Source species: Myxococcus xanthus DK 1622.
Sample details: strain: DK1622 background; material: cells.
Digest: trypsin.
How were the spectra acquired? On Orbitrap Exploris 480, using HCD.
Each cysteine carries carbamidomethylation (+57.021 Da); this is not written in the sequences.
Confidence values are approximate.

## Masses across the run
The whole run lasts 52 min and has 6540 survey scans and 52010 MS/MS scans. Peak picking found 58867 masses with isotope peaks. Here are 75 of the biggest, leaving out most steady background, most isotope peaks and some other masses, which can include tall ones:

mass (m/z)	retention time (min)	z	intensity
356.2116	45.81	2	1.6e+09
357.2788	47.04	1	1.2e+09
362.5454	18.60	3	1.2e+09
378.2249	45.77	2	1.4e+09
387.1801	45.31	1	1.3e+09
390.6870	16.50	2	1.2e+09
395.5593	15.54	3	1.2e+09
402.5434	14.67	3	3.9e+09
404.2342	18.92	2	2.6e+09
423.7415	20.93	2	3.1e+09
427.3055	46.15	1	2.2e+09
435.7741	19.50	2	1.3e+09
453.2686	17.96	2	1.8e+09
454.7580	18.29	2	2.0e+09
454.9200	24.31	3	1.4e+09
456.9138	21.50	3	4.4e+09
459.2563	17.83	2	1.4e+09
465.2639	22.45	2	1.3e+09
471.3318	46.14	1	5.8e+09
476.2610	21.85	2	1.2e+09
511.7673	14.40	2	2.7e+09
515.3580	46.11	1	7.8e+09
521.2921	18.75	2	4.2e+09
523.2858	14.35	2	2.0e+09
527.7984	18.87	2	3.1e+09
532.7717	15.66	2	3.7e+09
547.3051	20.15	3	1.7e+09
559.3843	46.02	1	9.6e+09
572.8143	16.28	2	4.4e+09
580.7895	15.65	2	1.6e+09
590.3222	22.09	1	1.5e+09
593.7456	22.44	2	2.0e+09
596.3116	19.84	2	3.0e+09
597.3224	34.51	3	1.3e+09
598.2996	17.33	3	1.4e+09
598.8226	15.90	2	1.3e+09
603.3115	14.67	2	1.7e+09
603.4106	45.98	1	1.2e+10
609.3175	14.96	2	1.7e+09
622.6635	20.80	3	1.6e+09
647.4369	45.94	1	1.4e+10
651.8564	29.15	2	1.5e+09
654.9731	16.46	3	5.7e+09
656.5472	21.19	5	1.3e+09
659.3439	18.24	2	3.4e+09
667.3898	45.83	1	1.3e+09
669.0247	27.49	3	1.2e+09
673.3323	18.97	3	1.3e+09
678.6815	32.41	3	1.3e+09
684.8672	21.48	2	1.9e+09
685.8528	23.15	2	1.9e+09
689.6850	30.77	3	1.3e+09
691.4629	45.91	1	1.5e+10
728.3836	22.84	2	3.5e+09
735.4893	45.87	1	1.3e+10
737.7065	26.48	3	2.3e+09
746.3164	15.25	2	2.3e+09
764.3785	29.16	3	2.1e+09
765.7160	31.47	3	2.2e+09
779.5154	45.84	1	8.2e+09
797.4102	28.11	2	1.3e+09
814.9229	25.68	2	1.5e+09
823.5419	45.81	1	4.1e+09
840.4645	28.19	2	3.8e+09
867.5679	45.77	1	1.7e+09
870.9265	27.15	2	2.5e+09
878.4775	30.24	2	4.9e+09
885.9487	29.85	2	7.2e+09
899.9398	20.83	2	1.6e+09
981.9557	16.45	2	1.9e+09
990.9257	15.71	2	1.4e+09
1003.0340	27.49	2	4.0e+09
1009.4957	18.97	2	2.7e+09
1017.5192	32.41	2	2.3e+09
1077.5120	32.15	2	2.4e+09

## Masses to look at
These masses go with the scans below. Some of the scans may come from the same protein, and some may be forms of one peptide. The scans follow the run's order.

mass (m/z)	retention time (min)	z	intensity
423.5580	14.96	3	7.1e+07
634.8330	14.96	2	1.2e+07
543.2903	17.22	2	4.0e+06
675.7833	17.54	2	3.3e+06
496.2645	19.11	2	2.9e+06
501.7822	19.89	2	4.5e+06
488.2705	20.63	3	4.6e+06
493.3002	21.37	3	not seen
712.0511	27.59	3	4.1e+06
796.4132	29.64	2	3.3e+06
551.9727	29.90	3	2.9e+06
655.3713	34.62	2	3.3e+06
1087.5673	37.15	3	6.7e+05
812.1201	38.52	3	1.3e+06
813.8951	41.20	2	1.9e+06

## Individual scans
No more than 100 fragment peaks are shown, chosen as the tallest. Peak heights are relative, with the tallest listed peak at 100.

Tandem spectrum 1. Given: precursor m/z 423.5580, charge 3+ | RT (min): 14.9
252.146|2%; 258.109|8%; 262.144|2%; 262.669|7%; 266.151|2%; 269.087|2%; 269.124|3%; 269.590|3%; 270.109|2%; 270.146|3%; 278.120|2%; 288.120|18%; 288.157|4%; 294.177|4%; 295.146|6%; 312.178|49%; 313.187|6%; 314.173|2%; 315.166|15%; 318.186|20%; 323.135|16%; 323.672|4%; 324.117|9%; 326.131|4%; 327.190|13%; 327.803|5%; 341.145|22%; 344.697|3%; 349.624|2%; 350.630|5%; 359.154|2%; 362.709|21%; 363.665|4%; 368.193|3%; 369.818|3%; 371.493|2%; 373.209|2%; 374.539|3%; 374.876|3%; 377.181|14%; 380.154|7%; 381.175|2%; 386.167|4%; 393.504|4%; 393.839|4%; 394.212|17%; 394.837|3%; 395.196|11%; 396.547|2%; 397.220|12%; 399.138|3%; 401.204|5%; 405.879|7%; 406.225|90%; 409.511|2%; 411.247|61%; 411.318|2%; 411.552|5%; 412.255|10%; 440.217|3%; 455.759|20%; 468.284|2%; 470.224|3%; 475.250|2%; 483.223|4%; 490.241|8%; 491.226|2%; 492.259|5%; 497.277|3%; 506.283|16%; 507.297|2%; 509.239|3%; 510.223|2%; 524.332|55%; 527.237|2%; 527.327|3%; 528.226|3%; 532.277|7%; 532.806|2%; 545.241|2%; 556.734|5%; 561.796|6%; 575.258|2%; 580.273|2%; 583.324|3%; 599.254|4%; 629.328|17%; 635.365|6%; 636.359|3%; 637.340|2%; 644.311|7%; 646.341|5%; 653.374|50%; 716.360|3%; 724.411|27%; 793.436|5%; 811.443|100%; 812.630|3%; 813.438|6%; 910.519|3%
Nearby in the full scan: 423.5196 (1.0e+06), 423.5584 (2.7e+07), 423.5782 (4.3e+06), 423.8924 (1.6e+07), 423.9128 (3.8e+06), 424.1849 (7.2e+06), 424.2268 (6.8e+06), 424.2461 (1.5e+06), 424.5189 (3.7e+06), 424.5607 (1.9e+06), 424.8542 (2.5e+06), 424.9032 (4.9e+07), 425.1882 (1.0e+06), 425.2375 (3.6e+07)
Fragment matches: 258.109 is b2, 262.669 is y4(2+), 270.109 is internal SAE-H2O, 270.146 is internal TVS-H2O, 288.120 is internal SAE, 288.157 is internal TVS, 312.178 is y2, 314.173 is internal AEL, 318.186 is y5-H2O(2+), 327.190 is y5(2+), 341.145 is b3-H2O, 359.154 is b3, 362.709 is y6(2+), 397.220 is y7-H2O(2+), 401.204 is internal SAEL, 406.225 is y7(2+), 411.247 is y3, 440.217 is b4-H2O, 455.759 is y8(2+), 497.277 is y9-H2O(2+), 506.283 is y9(2+), 524.332 is y4, 528.226 is b5-NH3, 561.796 is y10-NH3(2+), 635.365 is y5-H2O, 653.374 is y5, 724.411 is y6, 793.436 is y7-H2O, 811.443 is y7, 910.519 is y8
What it could be:
1) EQTVSAELVHR, 99%
Source protein: General secretion pathway protein A (MXAN_5765, Q1D0C1)
Further peaks fit a co-eluting peptide: LKPTLSPGNVDK, charge 3, m/z 423.58; its peaks: 475.250 is y4, 532.277 is y5, 629.328 is y6, 716.360 is y7

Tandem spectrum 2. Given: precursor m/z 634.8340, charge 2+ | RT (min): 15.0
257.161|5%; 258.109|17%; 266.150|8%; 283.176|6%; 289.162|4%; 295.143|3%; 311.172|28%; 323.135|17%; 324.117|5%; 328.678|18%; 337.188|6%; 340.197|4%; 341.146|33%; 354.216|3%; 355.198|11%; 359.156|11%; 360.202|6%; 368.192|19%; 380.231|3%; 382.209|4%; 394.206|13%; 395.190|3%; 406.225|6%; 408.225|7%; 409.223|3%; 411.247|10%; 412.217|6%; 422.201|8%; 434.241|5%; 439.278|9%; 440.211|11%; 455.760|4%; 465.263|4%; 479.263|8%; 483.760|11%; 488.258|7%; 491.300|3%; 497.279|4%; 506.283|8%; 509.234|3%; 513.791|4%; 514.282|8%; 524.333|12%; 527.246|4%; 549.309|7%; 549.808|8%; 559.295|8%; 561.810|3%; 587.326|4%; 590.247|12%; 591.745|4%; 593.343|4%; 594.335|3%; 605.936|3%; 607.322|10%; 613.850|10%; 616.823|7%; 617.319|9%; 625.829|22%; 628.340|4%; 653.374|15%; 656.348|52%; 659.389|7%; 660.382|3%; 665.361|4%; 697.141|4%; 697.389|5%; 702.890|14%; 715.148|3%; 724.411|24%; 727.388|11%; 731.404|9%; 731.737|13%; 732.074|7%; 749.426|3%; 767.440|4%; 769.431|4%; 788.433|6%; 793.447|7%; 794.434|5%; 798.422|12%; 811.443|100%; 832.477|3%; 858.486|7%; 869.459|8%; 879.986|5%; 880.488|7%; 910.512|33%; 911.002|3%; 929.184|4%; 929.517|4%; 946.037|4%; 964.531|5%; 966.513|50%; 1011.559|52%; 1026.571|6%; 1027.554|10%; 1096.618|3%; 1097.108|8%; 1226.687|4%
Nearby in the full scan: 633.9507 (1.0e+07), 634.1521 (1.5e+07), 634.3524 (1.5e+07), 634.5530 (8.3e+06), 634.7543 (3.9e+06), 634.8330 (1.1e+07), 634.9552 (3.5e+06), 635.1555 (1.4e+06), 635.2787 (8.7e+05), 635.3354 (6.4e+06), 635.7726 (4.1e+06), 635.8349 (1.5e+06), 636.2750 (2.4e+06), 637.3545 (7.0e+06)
The same neutral mass as scan 1, in a different charge state and at about the same time. Shared peaks include that scan's y4, y5, y6, y7, y7(2+), y8, y8(2+) and y9(2+).
Fragment matches: 258.109 is b2, 341.146 is b3-H2O, 359.156 is b3, 406.225 is y7(2+), 411.247 is y3, 440.211 is b4-H2O, 455.760 is y8(2+), 497.279 is y9-H2O(2+), 506.283 is y9(2+), 524.333 is y4, 527.246 is b5-H2O, 625.829 is prec-H2O(2+), 653.374 is y5, 724.411 is y6, 811.443 is y7, 910.512 is y8, 1011.559 is y9
What it could be:
1) EQTVSAELVHR, 99%
Source protein: General secretion pathway protein A (MXAN_5765, Q1D0C1)
Further peaks fit a co-eluting peptide: AAPAAPAAQPKPPAPAPEKPAAAKPAAAPAQAGGR, charge 5, m/z 633.95; its peaks: 289.162 is y3, 311.172 is b4, 360.202 is y4, 382.209 is b5, 479.263 is b6, 488.258 is y5, 559.295 is y6, 656.348 is y7, 727.388 is y8, 798.422 is y9, 869.459 is y10, 966.513 is y11

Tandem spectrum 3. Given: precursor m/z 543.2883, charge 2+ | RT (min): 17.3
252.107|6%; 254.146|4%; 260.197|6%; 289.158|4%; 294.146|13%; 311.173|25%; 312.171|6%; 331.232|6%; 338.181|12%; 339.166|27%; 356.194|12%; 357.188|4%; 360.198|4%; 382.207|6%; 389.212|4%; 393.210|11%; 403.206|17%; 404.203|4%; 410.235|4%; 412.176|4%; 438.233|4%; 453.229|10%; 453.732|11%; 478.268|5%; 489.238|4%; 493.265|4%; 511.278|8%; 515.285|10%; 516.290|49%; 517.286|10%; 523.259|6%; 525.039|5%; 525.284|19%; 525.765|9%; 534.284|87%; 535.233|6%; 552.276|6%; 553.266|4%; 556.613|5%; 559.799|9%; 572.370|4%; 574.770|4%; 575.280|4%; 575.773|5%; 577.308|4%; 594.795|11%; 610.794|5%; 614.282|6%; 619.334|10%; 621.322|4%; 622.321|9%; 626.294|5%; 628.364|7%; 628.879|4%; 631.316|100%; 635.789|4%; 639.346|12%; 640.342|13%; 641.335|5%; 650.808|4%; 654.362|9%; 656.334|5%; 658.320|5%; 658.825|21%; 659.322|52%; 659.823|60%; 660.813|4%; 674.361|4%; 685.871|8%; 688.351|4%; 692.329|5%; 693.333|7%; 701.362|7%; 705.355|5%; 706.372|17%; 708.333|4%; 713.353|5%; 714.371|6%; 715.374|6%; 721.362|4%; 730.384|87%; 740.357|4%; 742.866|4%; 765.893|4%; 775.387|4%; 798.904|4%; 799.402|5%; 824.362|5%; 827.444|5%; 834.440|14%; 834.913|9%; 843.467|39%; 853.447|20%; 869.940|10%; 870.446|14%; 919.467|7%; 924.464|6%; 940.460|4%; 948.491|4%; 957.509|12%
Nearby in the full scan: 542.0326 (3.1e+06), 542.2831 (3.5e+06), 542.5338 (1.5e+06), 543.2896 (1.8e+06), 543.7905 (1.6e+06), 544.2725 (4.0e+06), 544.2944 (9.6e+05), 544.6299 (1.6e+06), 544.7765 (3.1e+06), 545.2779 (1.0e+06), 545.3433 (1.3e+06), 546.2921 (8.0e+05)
Fragment matches: 289.158 is y2, 338.181 is b3-H2O, 339.166 is b3-NH3, 356.194 is b3, 357.188 is y6-NH3(2+), 403.206 is y3, 438.233 is b4-NH3, 516.290 is y4, 534.284 is prec-H2O(2+), 552.276 is b5-H2O, 553.266 is b5-NH3, 614.282 is y5-NH3, 631.316 is y5, 713.353 is y6-NH3, 730.384 is y6, 843.467 is y7, 957.509 is y8
What it could be:
1) QNIVDLNNR, 99%
Source protein: DUF883 domain-containing protein (MXAN_2718, Q1D8T8)

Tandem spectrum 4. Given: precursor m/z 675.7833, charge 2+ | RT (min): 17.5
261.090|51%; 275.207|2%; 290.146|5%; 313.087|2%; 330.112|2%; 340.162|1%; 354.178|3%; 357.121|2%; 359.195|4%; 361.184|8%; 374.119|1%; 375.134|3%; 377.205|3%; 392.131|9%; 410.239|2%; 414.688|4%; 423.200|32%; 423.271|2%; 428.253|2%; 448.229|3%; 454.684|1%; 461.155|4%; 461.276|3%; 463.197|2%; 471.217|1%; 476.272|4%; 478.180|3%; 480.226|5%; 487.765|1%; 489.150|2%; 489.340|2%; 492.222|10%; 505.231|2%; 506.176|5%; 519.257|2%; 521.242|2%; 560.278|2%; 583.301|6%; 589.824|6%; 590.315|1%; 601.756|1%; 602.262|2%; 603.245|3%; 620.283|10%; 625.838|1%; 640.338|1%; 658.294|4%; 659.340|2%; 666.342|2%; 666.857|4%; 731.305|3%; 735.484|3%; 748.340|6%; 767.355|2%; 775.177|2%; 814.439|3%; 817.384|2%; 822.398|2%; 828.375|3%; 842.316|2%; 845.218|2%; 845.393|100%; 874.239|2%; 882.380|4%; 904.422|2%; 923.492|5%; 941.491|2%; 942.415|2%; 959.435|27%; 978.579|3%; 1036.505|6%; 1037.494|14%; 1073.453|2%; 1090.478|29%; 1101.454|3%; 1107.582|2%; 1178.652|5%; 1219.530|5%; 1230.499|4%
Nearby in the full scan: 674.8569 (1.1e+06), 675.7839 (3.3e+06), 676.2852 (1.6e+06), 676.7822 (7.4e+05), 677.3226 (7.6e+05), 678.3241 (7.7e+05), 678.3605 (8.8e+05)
Fragment matches: 261.090 is b2, 290.146 is y2, 340.162 is internal NPQ, 354.178 is internal PQQ, 357.121 is internal EMN-H2O, 361.184 is y3, 374.119 is b3-H2O, 375.134 is internal EMN, 392.131 is b3, 414.688 is y7-NH3(2+), 423.200 is y7(2+), 471.217 is y8-H2O(2+), 478.180 is a4, 480.226 is y8(2+), 489.150 is b4-NH3, 492.222 is y4, 506.176 is b4, 601.756 is y10-NH3(2+), 620.283 is y5, 748.340 is y6, 828.375 is y7-NH3, 842.316 is b7-NH3, 845.393 is y7, 942.415 is y8-NH3, 959.435 is y8, 1073.453 is y9-NH3, 1090.478 is y9, 1219.530 is y10
What it could be:
1) MEMNPQQMADR, 99%
Source protein: DUF883 domain-containing protein (MXAN_2718, Q1D8T8)

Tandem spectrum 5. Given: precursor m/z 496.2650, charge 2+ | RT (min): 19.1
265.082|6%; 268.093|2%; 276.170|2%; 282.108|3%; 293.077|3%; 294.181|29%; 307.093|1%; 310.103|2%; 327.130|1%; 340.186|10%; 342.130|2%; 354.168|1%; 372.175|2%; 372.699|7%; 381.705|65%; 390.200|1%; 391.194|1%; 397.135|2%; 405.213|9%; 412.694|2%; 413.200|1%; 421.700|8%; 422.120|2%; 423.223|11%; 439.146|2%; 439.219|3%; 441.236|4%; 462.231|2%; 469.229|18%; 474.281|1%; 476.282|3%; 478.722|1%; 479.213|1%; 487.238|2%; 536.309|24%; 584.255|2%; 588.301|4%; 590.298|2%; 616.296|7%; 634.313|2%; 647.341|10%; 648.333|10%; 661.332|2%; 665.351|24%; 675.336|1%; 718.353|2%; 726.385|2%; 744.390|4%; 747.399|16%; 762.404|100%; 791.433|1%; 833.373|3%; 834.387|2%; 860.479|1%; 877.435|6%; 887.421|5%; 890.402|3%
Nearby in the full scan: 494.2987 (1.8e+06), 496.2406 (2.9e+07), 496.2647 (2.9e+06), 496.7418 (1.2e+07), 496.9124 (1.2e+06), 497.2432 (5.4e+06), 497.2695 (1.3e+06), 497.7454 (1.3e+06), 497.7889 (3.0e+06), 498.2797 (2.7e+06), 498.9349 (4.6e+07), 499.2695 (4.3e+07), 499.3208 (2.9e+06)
Fragment matches: 476.282 is y4, 648.333 is y6, 747.399 is y7, 860.479 is y8
What it could be:
1) MIVGDTLSR, 90%
Source protein: Zinc-finger domain-containing protein (MXAN_1511, Q1DC60)
Further peaks fit a co-eluting peptide: NDPELEFK, charge 2, m/z 496.24; its peaks: 294.181 is y2, 327.130 is b3, 423.223 is y3, 536.309 is y4, 665.351 is y5, 762.404 is y6, 877.435 is y7

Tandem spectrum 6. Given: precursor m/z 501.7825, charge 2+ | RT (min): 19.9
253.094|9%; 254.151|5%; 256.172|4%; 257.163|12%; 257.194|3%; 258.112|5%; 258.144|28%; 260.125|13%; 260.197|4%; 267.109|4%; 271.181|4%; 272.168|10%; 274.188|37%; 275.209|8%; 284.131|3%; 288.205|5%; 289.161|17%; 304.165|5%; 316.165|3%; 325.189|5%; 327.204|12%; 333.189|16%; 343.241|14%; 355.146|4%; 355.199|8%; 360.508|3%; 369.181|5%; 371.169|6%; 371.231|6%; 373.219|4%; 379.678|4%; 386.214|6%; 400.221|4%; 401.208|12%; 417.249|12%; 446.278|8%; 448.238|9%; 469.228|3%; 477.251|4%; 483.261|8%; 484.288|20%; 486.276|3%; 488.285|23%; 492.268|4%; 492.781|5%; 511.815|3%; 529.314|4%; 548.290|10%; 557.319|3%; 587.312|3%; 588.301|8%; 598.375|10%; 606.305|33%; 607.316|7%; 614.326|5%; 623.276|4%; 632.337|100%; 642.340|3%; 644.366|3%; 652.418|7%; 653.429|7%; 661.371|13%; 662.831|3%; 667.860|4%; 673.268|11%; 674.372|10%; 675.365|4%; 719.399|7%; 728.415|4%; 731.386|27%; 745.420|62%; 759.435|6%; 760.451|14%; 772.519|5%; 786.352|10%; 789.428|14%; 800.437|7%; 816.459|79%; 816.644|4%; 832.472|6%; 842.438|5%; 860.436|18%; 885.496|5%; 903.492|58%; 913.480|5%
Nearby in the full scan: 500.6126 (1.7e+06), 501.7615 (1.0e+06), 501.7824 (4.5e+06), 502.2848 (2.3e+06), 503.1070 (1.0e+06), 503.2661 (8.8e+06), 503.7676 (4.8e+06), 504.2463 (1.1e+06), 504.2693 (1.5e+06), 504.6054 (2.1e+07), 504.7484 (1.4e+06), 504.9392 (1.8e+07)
Fragment matches: 258.144 is b3, 316.165 is y3-NH3, 333.189 is y3, 371.231 is b4, 373.219 is y7(2+), 400.221 is y8-NH3(2+), 446.278 is y4, 486.276 is y5-NH3, 492.781 is prec-H2O(2+), 614.326 is y6-H2O, 632.337 is y6, 745.420 is y7, 816.459 is y8, 903.492 is y9
What it could be:
1) VSALEGLSAR, 99%
Source protein: Zinc-finger domain-containing protein (MXAN_1511, Q1DC60)

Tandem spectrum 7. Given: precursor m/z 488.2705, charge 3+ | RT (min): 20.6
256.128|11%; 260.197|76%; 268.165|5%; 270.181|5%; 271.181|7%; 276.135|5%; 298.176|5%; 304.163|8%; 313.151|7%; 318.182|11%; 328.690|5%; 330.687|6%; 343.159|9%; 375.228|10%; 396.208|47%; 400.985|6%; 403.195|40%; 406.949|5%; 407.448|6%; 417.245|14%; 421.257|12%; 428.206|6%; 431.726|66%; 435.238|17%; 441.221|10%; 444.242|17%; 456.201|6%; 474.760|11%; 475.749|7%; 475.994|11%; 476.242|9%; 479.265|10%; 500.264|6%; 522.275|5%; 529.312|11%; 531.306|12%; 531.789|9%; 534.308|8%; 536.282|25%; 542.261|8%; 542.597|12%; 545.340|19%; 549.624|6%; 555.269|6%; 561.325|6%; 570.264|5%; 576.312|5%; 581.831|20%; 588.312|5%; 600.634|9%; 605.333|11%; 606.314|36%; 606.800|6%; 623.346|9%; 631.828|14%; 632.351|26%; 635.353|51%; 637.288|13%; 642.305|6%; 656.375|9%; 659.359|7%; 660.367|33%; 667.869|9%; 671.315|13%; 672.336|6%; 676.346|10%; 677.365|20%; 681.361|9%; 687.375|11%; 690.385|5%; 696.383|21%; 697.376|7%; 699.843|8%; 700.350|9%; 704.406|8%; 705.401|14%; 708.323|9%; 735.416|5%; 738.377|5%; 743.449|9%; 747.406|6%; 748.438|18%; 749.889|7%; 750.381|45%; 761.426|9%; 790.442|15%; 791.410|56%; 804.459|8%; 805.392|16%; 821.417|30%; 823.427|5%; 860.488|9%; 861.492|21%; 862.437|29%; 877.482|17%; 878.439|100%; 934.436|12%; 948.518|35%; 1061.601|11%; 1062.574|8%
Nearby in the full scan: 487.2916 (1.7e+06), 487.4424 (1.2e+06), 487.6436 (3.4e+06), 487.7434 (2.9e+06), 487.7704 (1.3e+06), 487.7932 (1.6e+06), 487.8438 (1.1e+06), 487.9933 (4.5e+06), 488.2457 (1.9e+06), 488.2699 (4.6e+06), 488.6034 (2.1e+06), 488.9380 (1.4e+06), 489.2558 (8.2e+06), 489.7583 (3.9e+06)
Fragment matches: 318.182 is y5(2+), 435.238 is y3, 474.760 is y8(2+), 531.306 is y9(2+), 534.308 is y4, 581.831 is y10(2+), 623.346 is y11-H2O(2+), 632.351 is y11(2+), 635.353 is y5, 659.359 is y12-NH3(2+), 667.869 is y12(2+), 687.375 is y13-H2O(2+), 696.383 is y13(2+), 748.438 is y6, 877.482 is y7, 948.518 is y8, 1061.601 is y9
What it could be:
1) AGATTLAELTVCKK, 99%
Source protein: UDP-N-acetylglucosamine--N-acetylmuramyl-(pentapeptide) pyrophosphoryl-undecaprenol N-acetylglucosamine transferase (murG, Q1D0T0)
Further peaks fit a co-eluting peptide: VGADVDFVR, charge 2, m/z 489.26; its peaks: 343.159 is b4, 421.257 is y3, 536.282 is y4, 750.381 is y6, 821.417 is y7, 878.439 is y8

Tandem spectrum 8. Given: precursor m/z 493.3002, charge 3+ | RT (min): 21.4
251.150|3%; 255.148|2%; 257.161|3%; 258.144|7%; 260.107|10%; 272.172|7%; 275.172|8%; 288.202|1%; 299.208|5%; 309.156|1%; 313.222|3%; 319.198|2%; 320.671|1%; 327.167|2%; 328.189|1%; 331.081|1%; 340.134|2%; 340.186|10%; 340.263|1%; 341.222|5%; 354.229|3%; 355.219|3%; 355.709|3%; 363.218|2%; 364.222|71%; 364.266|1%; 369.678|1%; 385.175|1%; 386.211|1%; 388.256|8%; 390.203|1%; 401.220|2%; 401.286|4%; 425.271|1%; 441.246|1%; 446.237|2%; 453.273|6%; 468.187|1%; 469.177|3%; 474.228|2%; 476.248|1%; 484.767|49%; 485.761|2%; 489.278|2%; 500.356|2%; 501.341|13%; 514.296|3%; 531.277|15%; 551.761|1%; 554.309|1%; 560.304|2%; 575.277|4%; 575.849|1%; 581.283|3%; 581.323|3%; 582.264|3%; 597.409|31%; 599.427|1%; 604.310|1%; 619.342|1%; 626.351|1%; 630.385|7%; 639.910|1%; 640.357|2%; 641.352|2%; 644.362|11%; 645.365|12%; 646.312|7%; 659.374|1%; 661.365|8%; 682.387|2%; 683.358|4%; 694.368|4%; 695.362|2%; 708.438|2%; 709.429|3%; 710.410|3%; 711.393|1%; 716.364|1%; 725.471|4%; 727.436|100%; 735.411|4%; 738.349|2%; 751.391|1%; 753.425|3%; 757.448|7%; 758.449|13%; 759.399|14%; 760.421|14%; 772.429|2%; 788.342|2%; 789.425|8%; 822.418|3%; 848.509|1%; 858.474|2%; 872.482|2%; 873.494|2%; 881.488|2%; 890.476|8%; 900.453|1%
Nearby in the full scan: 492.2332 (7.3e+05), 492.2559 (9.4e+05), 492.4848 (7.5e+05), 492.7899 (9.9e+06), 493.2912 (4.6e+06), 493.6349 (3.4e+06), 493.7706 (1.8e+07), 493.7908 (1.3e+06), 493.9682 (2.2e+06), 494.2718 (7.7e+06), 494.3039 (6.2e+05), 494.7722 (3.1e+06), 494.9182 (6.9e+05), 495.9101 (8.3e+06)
Fragment matches: 288.202 is y2, 299.208 is y5(2+), 320.671 is b6(2+), 401.286 is y3, 441.246 is b8(2+), 500.356 is y4, 575.849 is y10(2+), 597.409 is y5, 639.910 is y11(2+), 708.438 is y6-NH3, 725.471 is y6, 735.411 is b7-H2O, 753.425 is b7, 881.488 is b8
What it could be:
1) AQKPQSLQPVLLR, 90%
Source protein: Zinc-finger domain-containing protein (MXAN_1511, Q1DC60)
Further peaks fit a co-eluting peptide: QMPELLQK, charge 2, m/z 493.77; its peaks: 260.107 is b2, 275.172 is y2, 388.256 is y3, 501.341 is y4, 630.385 is y5, 727.436 is y6, 858.474 is y7

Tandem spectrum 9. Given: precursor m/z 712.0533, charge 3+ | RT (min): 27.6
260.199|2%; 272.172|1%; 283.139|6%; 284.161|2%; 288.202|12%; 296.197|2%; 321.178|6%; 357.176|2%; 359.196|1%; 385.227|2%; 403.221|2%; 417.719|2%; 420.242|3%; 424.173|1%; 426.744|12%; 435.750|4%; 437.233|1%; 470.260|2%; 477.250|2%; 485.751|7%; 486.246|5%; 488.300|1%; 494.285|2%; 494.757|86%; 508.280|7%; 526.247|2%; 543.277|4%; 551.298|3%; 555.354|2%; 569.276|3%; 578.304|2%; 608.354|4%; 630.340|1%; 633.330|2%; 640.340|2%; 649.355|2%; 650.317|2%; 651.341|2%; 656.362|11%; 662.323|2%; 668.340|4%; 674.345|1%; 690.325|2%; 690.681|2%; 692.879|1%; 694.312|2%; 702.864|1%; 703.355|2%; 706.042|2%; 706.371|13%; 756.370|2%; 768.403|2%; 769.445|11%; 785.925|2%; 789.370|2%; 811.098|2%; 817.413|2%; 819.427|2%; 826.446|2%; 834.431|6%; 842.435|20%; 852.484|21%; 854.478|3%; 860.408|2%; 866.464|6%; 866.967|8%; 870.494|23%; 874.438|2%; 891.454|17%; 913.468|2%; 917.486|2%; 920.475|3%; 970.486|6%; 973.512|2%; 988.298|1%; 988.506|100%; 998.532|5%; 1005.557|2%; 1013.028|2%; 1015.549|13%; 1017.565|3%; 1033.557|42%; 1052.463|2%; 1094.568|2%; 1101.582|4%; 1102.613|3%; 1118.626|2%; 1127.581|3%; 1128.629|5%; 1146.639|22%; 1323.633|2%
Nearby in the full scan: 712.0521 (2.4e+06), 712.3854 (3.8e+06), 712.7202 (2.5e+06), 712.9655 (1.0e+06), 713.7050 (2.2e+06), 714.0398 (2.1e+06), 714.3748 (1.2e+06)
Fragment matches: 283.139 is b3-H2O, 321.178 is y3, 385.227 is b7(2+), 403.221 is y4-NH3, 417.719 is y8(2+), 420.242 is y4, 426.744 is b8-H2O(2+), 435.750 is b8(2+), 485.751 is y10-H2O(2+), 486.246 is y10-NH3(2+), 494.757 is y10(2+), 508.280 is b9-H2O(2+), 526.247 is b5-NH3, 543.277 is b5, 551.298 is y11(2+), 649.355 is y6, 656.362 is b6, 674.345 is y13-H2O(2+), 706.042 is prec-H2O(3+), 706.371 is y7, 769.445 is b7, 817.413 is y8-NH3, 834.431 is y8, 852.484 is b8-H2O, 870.494 is b8, 891.454 is y9, 970.486 is y10-H2O, 988.506 is y10, 1005.557 is a9, 1015.549 is b9-H2O, 1033.557 is b9, 1101.582 is y11, 1128.629 is b10-H2O, 1146.639 is b10
What it could be:
1) KGDELILTYIPGQGTQVSSK, 99%
Source protein: Chalcone isomerase domain-containing protein (MXAN_4947, Q1D2M0)

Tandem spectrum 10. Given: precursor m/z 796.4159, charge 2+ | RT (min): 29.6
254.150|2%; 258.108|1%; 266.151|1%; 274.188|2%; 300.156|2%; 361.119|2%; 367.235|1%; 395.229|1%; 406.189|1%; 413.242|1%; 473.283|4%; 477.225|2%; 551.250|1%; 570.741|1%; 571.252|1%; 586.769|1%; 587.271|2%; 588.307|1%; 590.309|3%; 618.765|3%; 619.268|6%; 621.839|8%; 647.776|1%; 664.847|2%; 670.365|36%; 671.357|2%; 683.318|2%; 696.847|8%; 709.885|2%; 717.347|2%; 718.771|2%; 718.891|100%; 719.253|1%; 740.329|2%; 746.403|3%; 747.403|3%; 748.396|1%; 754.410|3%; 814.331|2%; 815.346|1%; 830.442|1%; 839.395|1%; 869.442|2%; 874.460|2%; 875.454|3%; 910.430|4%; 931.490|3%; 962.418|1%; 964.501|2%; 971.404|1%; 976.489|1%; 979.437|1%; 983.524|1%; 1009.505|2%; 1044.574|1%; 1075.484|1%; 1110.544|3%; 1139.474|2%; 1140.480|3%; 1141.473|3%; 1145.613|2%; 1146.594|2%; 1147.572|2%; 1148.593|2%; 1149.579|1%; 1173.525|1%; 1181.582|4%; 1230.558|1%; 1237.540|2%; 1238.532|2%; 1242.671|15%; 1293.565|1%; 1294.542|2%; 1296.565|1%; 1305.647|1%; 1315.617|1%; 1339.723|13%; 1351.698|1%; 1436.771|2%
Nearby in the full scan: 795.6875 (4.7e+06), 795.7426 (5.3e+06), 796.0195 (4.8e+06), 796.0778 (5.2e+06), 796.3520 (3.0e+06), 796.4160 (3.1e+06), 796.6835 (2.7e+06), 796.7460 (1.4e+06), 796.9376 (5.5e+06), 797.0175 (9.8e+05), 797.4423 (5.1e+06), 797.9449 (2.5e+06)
Fragment matches: none
What it could be: unassigned
Part of the spectrum fits: LVAEGEAQALVSAGNTGAGVLACAR, charge 3, m/z 795.74; its peaks: 406.189 is y3, 413.242 is b4, 477.225 is y4, 590.309 is y5, 746.403 is y7, 869.442 is b9, 874.460 is y9

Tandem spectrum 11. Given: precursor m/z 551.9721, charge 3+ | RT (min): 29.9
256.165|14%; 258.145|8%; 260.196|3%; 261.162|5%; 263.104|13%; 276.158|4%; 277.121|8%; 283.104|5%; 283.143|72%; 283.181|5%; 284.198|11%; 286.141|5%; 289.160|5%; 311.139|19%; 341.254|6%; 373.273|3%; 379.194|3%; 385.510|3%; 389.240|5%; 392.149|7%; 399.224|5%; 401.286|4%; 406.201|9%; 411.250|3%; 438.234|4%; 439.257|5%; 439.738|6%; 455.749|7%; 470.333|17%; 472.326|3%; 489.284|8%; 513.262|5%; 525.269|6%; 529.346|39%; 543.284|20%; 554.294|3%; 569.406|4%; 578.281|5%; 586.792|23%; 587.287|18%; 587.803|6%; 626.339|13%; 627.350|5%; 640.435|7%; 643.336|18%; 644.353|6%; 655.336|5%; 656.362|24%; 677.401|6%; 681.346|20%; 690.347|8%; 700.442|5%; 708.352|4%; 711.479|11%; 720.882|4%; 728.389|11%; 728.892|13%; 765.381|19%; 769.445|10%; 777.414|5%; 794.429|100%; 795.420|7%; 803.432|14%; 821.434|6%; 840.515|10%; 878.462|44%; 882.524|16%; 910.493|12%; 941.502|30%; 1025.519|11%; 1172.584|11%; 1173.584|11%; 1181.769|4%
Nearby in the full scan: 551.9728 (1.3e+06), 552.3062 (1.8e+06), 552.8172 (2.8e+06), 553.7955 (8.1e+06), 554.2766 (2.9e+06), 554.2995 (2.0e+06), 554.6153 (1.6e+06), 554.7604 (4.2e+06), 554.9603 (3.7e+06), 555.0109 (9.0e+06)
Fragment matches: 256.165 is b3, 289.160 is y3, 455.749 is y9(2+), 489.284 is y5, 513.262 is y10(2+), 578.281 is y11-NH3(2+), 586.792 is y11(2+), 626.339 is y6, 643.336 is y12(2+), 728.389 is y14(2+), 728.892 is y14(2+)+i, 910.493 is y9, 1025.519 is y10, 1172.584 is y11, 1173.584 is y11+i
What it could be:
1) VVGLIFDGNLHSLGGR, 99%
Source protein: Dipeptidyl-peptidase (MXAN_0870, Q1DDZ2)
Further peaks fit a co-eluting peptide: YFLEYLEK, charge 2, m/z 552.78; its peaks: 276.158 is y2, 311.139 is b2, 389.240 is y3, 681.346 is y5, 794.429 is y6, 941.502 is y7

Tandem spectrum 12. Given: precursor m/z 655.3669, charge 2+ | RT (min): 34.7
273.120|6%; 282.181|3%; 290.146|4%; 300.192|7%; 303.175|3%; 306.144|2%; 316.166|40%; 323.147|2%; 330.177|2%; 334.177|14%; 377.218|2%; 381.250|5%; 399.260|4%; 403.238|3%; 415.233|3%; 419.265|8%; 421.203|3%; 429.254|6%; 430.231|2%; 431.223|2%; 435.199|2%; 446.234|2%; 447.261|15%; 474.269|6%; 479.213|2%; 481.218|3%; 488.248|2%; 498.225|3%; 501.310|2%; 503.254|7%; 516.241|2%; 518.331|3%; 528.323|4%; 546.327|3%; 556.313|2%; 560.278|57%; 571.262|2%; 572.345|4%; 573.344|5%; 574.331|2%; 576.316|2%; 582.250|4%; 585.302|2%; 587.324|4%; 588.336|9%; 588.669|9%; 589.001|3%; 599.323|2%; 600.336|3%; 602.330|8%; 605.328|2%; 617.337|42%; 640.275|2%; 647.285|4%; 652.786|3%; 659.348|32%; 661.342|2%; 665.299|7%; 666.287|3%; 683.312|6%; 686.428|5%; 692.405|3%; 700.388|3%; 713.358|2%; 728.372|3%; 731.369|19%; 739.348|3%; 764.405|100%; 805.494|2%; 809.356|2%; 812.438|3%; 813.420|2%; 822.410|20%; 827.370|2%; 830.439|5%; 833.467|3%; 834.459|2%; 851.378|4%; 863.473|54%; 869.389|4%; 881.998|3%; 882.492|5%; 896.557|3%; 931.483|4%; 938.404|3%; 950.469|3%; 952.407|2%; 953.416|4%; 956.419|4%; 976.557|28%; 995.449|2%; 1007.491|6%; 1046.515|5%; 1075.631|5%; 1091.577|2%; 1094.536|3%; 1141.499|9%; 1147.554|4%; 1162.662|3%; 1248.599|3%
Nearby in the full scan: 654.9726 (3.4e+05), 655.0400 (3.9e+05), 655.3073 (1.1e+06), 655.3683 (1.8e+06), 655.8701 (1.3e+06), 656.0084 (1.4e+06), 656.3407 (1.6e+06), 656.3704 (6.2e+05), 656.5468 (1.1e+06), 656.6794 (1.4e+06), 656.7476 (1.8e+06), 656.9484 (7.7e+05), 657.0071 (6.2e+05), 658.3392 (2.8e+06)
Fragment matches: 282.181 is internal SVL-H2O, 300.192 is internal SVL, 303.175 is y3, 316.166 is b3-H2O, 334.177 is b3, 399.260 is internal SVLV, 419.265 is a4, 429.254 is b4-H2O, 447.261 is b4, 518.331 is a5, 528.323 is b5-H2O, 546.327 is b5, 599.323 is y7-H2O, 617.337 is y7, 764.405 is y8, 863.473 is y9, 976.557 is y10, 1075.631 is y11, 1162.662 is y12
What it could be:
1) FSVLVFGGSLGAR, 99%
Source protein: UDP-N-acetylglucosamine--N-acetylmuramyl-(pentapeptide) pyrophosphoryl-undecaprenol N-acetylglucosamine transferase (murG, Q1D0T0)
Further peaks fit a co-eluting peptide: NAHSATTWSGQYVGGAEAR, charge 3, m/z 654.97; its peaks: 323.147 is b3, 446.234 is y4, 481.218 is b5, 503.254 is y5, 560.278 is y6, 659.348 is y7, 683.312 is b7, 822.410 is y8, 869.389 is b8, 950.469 is y9, 956.419 is b9, 1007.491 is y10, 1141.499 is b11

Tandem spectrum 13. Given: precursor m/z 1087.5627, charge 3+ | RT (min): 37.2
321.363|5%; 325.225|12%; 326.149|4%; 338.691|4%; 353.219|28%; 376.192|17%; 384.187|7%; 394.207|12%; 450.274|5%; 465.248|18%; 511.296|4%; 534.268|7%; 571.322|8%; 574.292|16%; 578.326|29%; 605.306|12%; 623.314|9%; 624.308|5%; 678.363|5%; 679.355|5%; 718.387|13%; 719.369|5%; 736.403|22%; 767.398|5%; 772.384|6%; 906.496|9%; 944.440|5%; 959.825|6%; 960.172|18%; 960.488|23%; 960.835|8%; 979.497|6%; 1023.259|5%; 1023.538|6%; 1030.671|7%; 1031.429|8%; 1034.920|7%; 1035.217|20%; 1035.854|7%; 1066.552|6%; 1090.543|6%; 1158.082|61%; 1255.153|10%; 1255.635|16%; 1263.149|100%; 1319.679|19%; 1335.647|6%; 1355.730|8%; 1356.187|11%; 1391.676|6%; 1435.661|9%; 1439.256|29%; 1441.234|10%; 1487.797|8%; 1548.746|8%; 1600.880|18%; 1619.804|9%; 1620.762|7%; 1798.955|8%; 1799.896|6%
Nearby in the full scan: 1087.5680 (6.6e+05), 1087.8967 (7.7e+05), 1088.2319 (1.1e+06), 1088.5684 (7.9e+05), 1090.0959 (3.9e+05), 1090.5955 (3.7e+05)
Fragment matches: 353.219 is internal PAAI, 384.187 is b4, 394.207 is internal APQP, 450.274 is internal PAAIP, 465.248 is internal PQPAA, 534.268 is b6-H2O, 605.306 is b7-H2O, 623.314 is b7, 678.363 is y5, 718.387 is b8-H2O, 719.369 is b8-NH3, 736.403 is b8, 1090.543 is y8, 1158.082 is y21(2+), 1263.149 is y23(2+), 1319.679 is y24(2+), 1356.187 is b27(2+), 1435.661 is y11, 1439.256 is y27(2+), 1548.746 is y12, 1619.804 is y13
What it could be:
1) SAPQPAAIPLPGLGNSAVALTDEQHFQEVFR, 90%
Source protein: Cell division protein FtsK (MXAN_5187, Q1D1Y3)

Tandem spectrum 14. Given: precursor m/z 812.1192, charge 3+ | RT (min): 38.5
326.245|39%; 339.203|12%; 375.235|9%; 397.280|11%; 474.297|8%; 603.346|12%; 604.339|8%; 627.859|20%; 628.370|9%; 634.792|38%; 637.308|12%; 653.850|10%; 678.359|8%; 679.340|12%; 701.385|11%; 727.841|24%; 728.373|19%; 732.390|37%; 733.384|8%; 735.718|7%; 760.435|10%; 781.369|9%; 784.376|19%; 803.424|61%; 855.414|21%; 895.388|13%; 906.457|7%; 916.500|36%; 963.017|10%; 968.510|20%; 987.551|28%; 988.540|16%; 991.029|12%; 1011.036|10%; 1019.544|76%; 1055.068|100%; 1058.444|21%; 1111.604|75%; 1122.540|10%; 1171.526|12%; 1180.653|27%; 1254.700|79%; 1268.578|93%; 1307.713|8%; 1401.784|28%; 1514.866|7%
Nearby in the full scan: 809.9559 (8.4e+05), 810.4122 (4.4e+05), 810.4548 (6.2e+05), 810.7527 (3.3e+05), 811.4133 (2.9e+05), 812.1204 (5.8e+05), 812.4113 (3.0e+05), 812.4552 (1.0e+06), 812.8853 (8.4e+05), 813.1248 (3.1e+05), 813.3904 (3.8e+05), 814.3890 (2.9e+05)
Fragment matches: 326.245 is b3, 339.203 is internal PGIA, 375.235 is y3, 397.280 is b4, 474.297 is y4, 603.346 is y5, 627.859 is y12(2+), 701.385 is y13(2+), 732.390 is y6, 803.424 is y7, 916.500 is y8, 987.551 is y9, 991.029 is y20(2+), 1011.036 is y21-NH3(2+), 1019.544 is y21(2+), 1055.068 is y22(2+), 1111.604 is y23(2+), 1180.653 is b13, 1254.700 is y12, 1401.784 is y13, 1514.866 is y14
What it could be:
1) VLIAGGGTGGHLFPGIALAEEVVTR, 99%
Source protein: UDP-N-acetylglucosamine--N-acetylmuramyl-(pentapeptide) pyrophosphoryl-undecaprenol N-acetylglucosamine transferase (murG, Q1D0T0)

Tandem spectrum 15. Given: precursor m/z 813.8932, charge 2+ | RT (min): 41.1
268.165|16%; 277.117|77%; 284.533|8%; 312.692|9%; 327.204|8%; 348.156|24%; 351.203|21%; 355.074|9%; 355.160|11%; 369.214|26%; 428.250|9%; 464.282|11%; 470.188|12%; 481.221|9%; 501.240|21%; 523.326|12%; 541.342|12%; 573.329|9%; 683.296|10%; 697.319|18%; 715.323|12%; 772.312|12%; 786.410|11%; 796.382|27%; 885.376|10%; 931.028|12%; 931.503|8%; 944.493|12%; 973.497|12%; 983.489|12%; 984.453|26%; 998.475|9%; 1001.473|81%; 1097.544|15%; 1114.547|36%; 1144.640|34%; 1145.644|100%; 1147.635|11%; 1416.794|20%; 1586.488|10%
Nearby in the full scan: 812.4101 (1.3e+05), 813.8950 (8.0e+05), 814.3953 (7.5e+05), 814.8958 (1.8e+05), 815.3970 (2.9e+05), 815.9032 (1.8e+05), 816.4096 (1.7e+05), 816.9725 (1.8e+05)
Fragment matches: 327.204 is b3, 348.156 is y3-H2O, 428.250 is b4, 523.326 is b5-H2O, 541.342 is b5, 984.453 is b9-NH3, 1001.473 is b9, 1097.544 is b10-NH3, 1114.547 is b10
What it could be:
1) VINTLCDNALFEAF, 85%
2) something else, 15%
Source protein: General secretion pathway protein A (MXAN_5765, Q1D0C1)

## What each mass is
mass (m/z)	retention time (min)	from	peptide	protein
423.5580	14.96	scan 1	EQTVSAELVHR	General secretion pathway protein A (Q1D0C1)
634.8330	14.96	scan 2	EQTVSAELVHR	General secretion pathway protein A (Q1D0C1)
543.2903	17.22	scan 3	QNIVDLNNR	DUF883 domain-containing protein (Q1D8T8)
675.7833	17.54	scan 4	MEMNPQQMADR	DUF883 domain-containing protein (Q1D8T8)
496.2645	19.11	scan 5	MIVGDTLSR	Zinc-finger domain-containing protein (Q1DC60)
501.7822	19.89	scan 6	VSALEGLSAR	Zinc-finger domain-containing protein (Q1DC60)
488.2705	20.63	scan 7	AGATTLAELTVCKK	murG
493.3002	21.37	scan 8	AQKPQSLQPVLLR	Zinc-finger domain-containing protein (Q1DC60)
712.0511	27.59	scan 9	KGDELILTYIPGQGTQVSSK	Chalcone isomerase domain-containing protein (Q1D2M0)
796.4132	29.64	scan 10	unknown	-
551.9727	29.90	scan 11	VVGLIFDGNLHSLGGR	Dipeptidyl-peptidase (Q1DDZ2)
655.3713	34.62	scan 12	FSVLVFGGSLGAR	murG
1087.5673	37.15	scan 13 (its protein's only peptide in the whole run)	SAPQPAAIPLPGLGNSAVALTDEQHFQEVFR	Cell division protein FtsK (Q1D1Y3) (rests on one peptide)
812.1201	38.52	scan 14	VLIAGGGTGGHLFPGIALAEEVVTR	murG
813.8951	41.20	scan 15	VINTLCDNALFEAF	General secretion pathway protein A (Q1D0C1)

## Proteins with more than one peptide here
- Scans 1, 2 and 15: 2 peptides of General secretion pathway protein A (MXAN_5765, Q1D0C1). These scans cover residues 236-249 and 253-263 of its 314 residues.
- Scans 3 and 4: 2 peptides of DUF883 domain-containing protein (MXAN_2718, Q1D8T8). These scans cover residues 21-31 and 48-56 of its 86 residues.
- Scans 5, 6 and 8: 3 peptides of Zinc-finger domain-containing protein (MXAN_1511, Q1DC60). These scans cover residues 1-9, 64-76 and 97-106 of its 395 residues.
- Scans 7, 12 and 14: 3 peptides of UDP-N-acetylglucosamine--N-acetylmuramyl-(pentapeptide) pyrophosphoryl-undecaprenol N-acetylglucosamine transferase (murG, Q1D0T0). These scans cover residues 4-28, 183-195 and 263-276 of its 383 residues.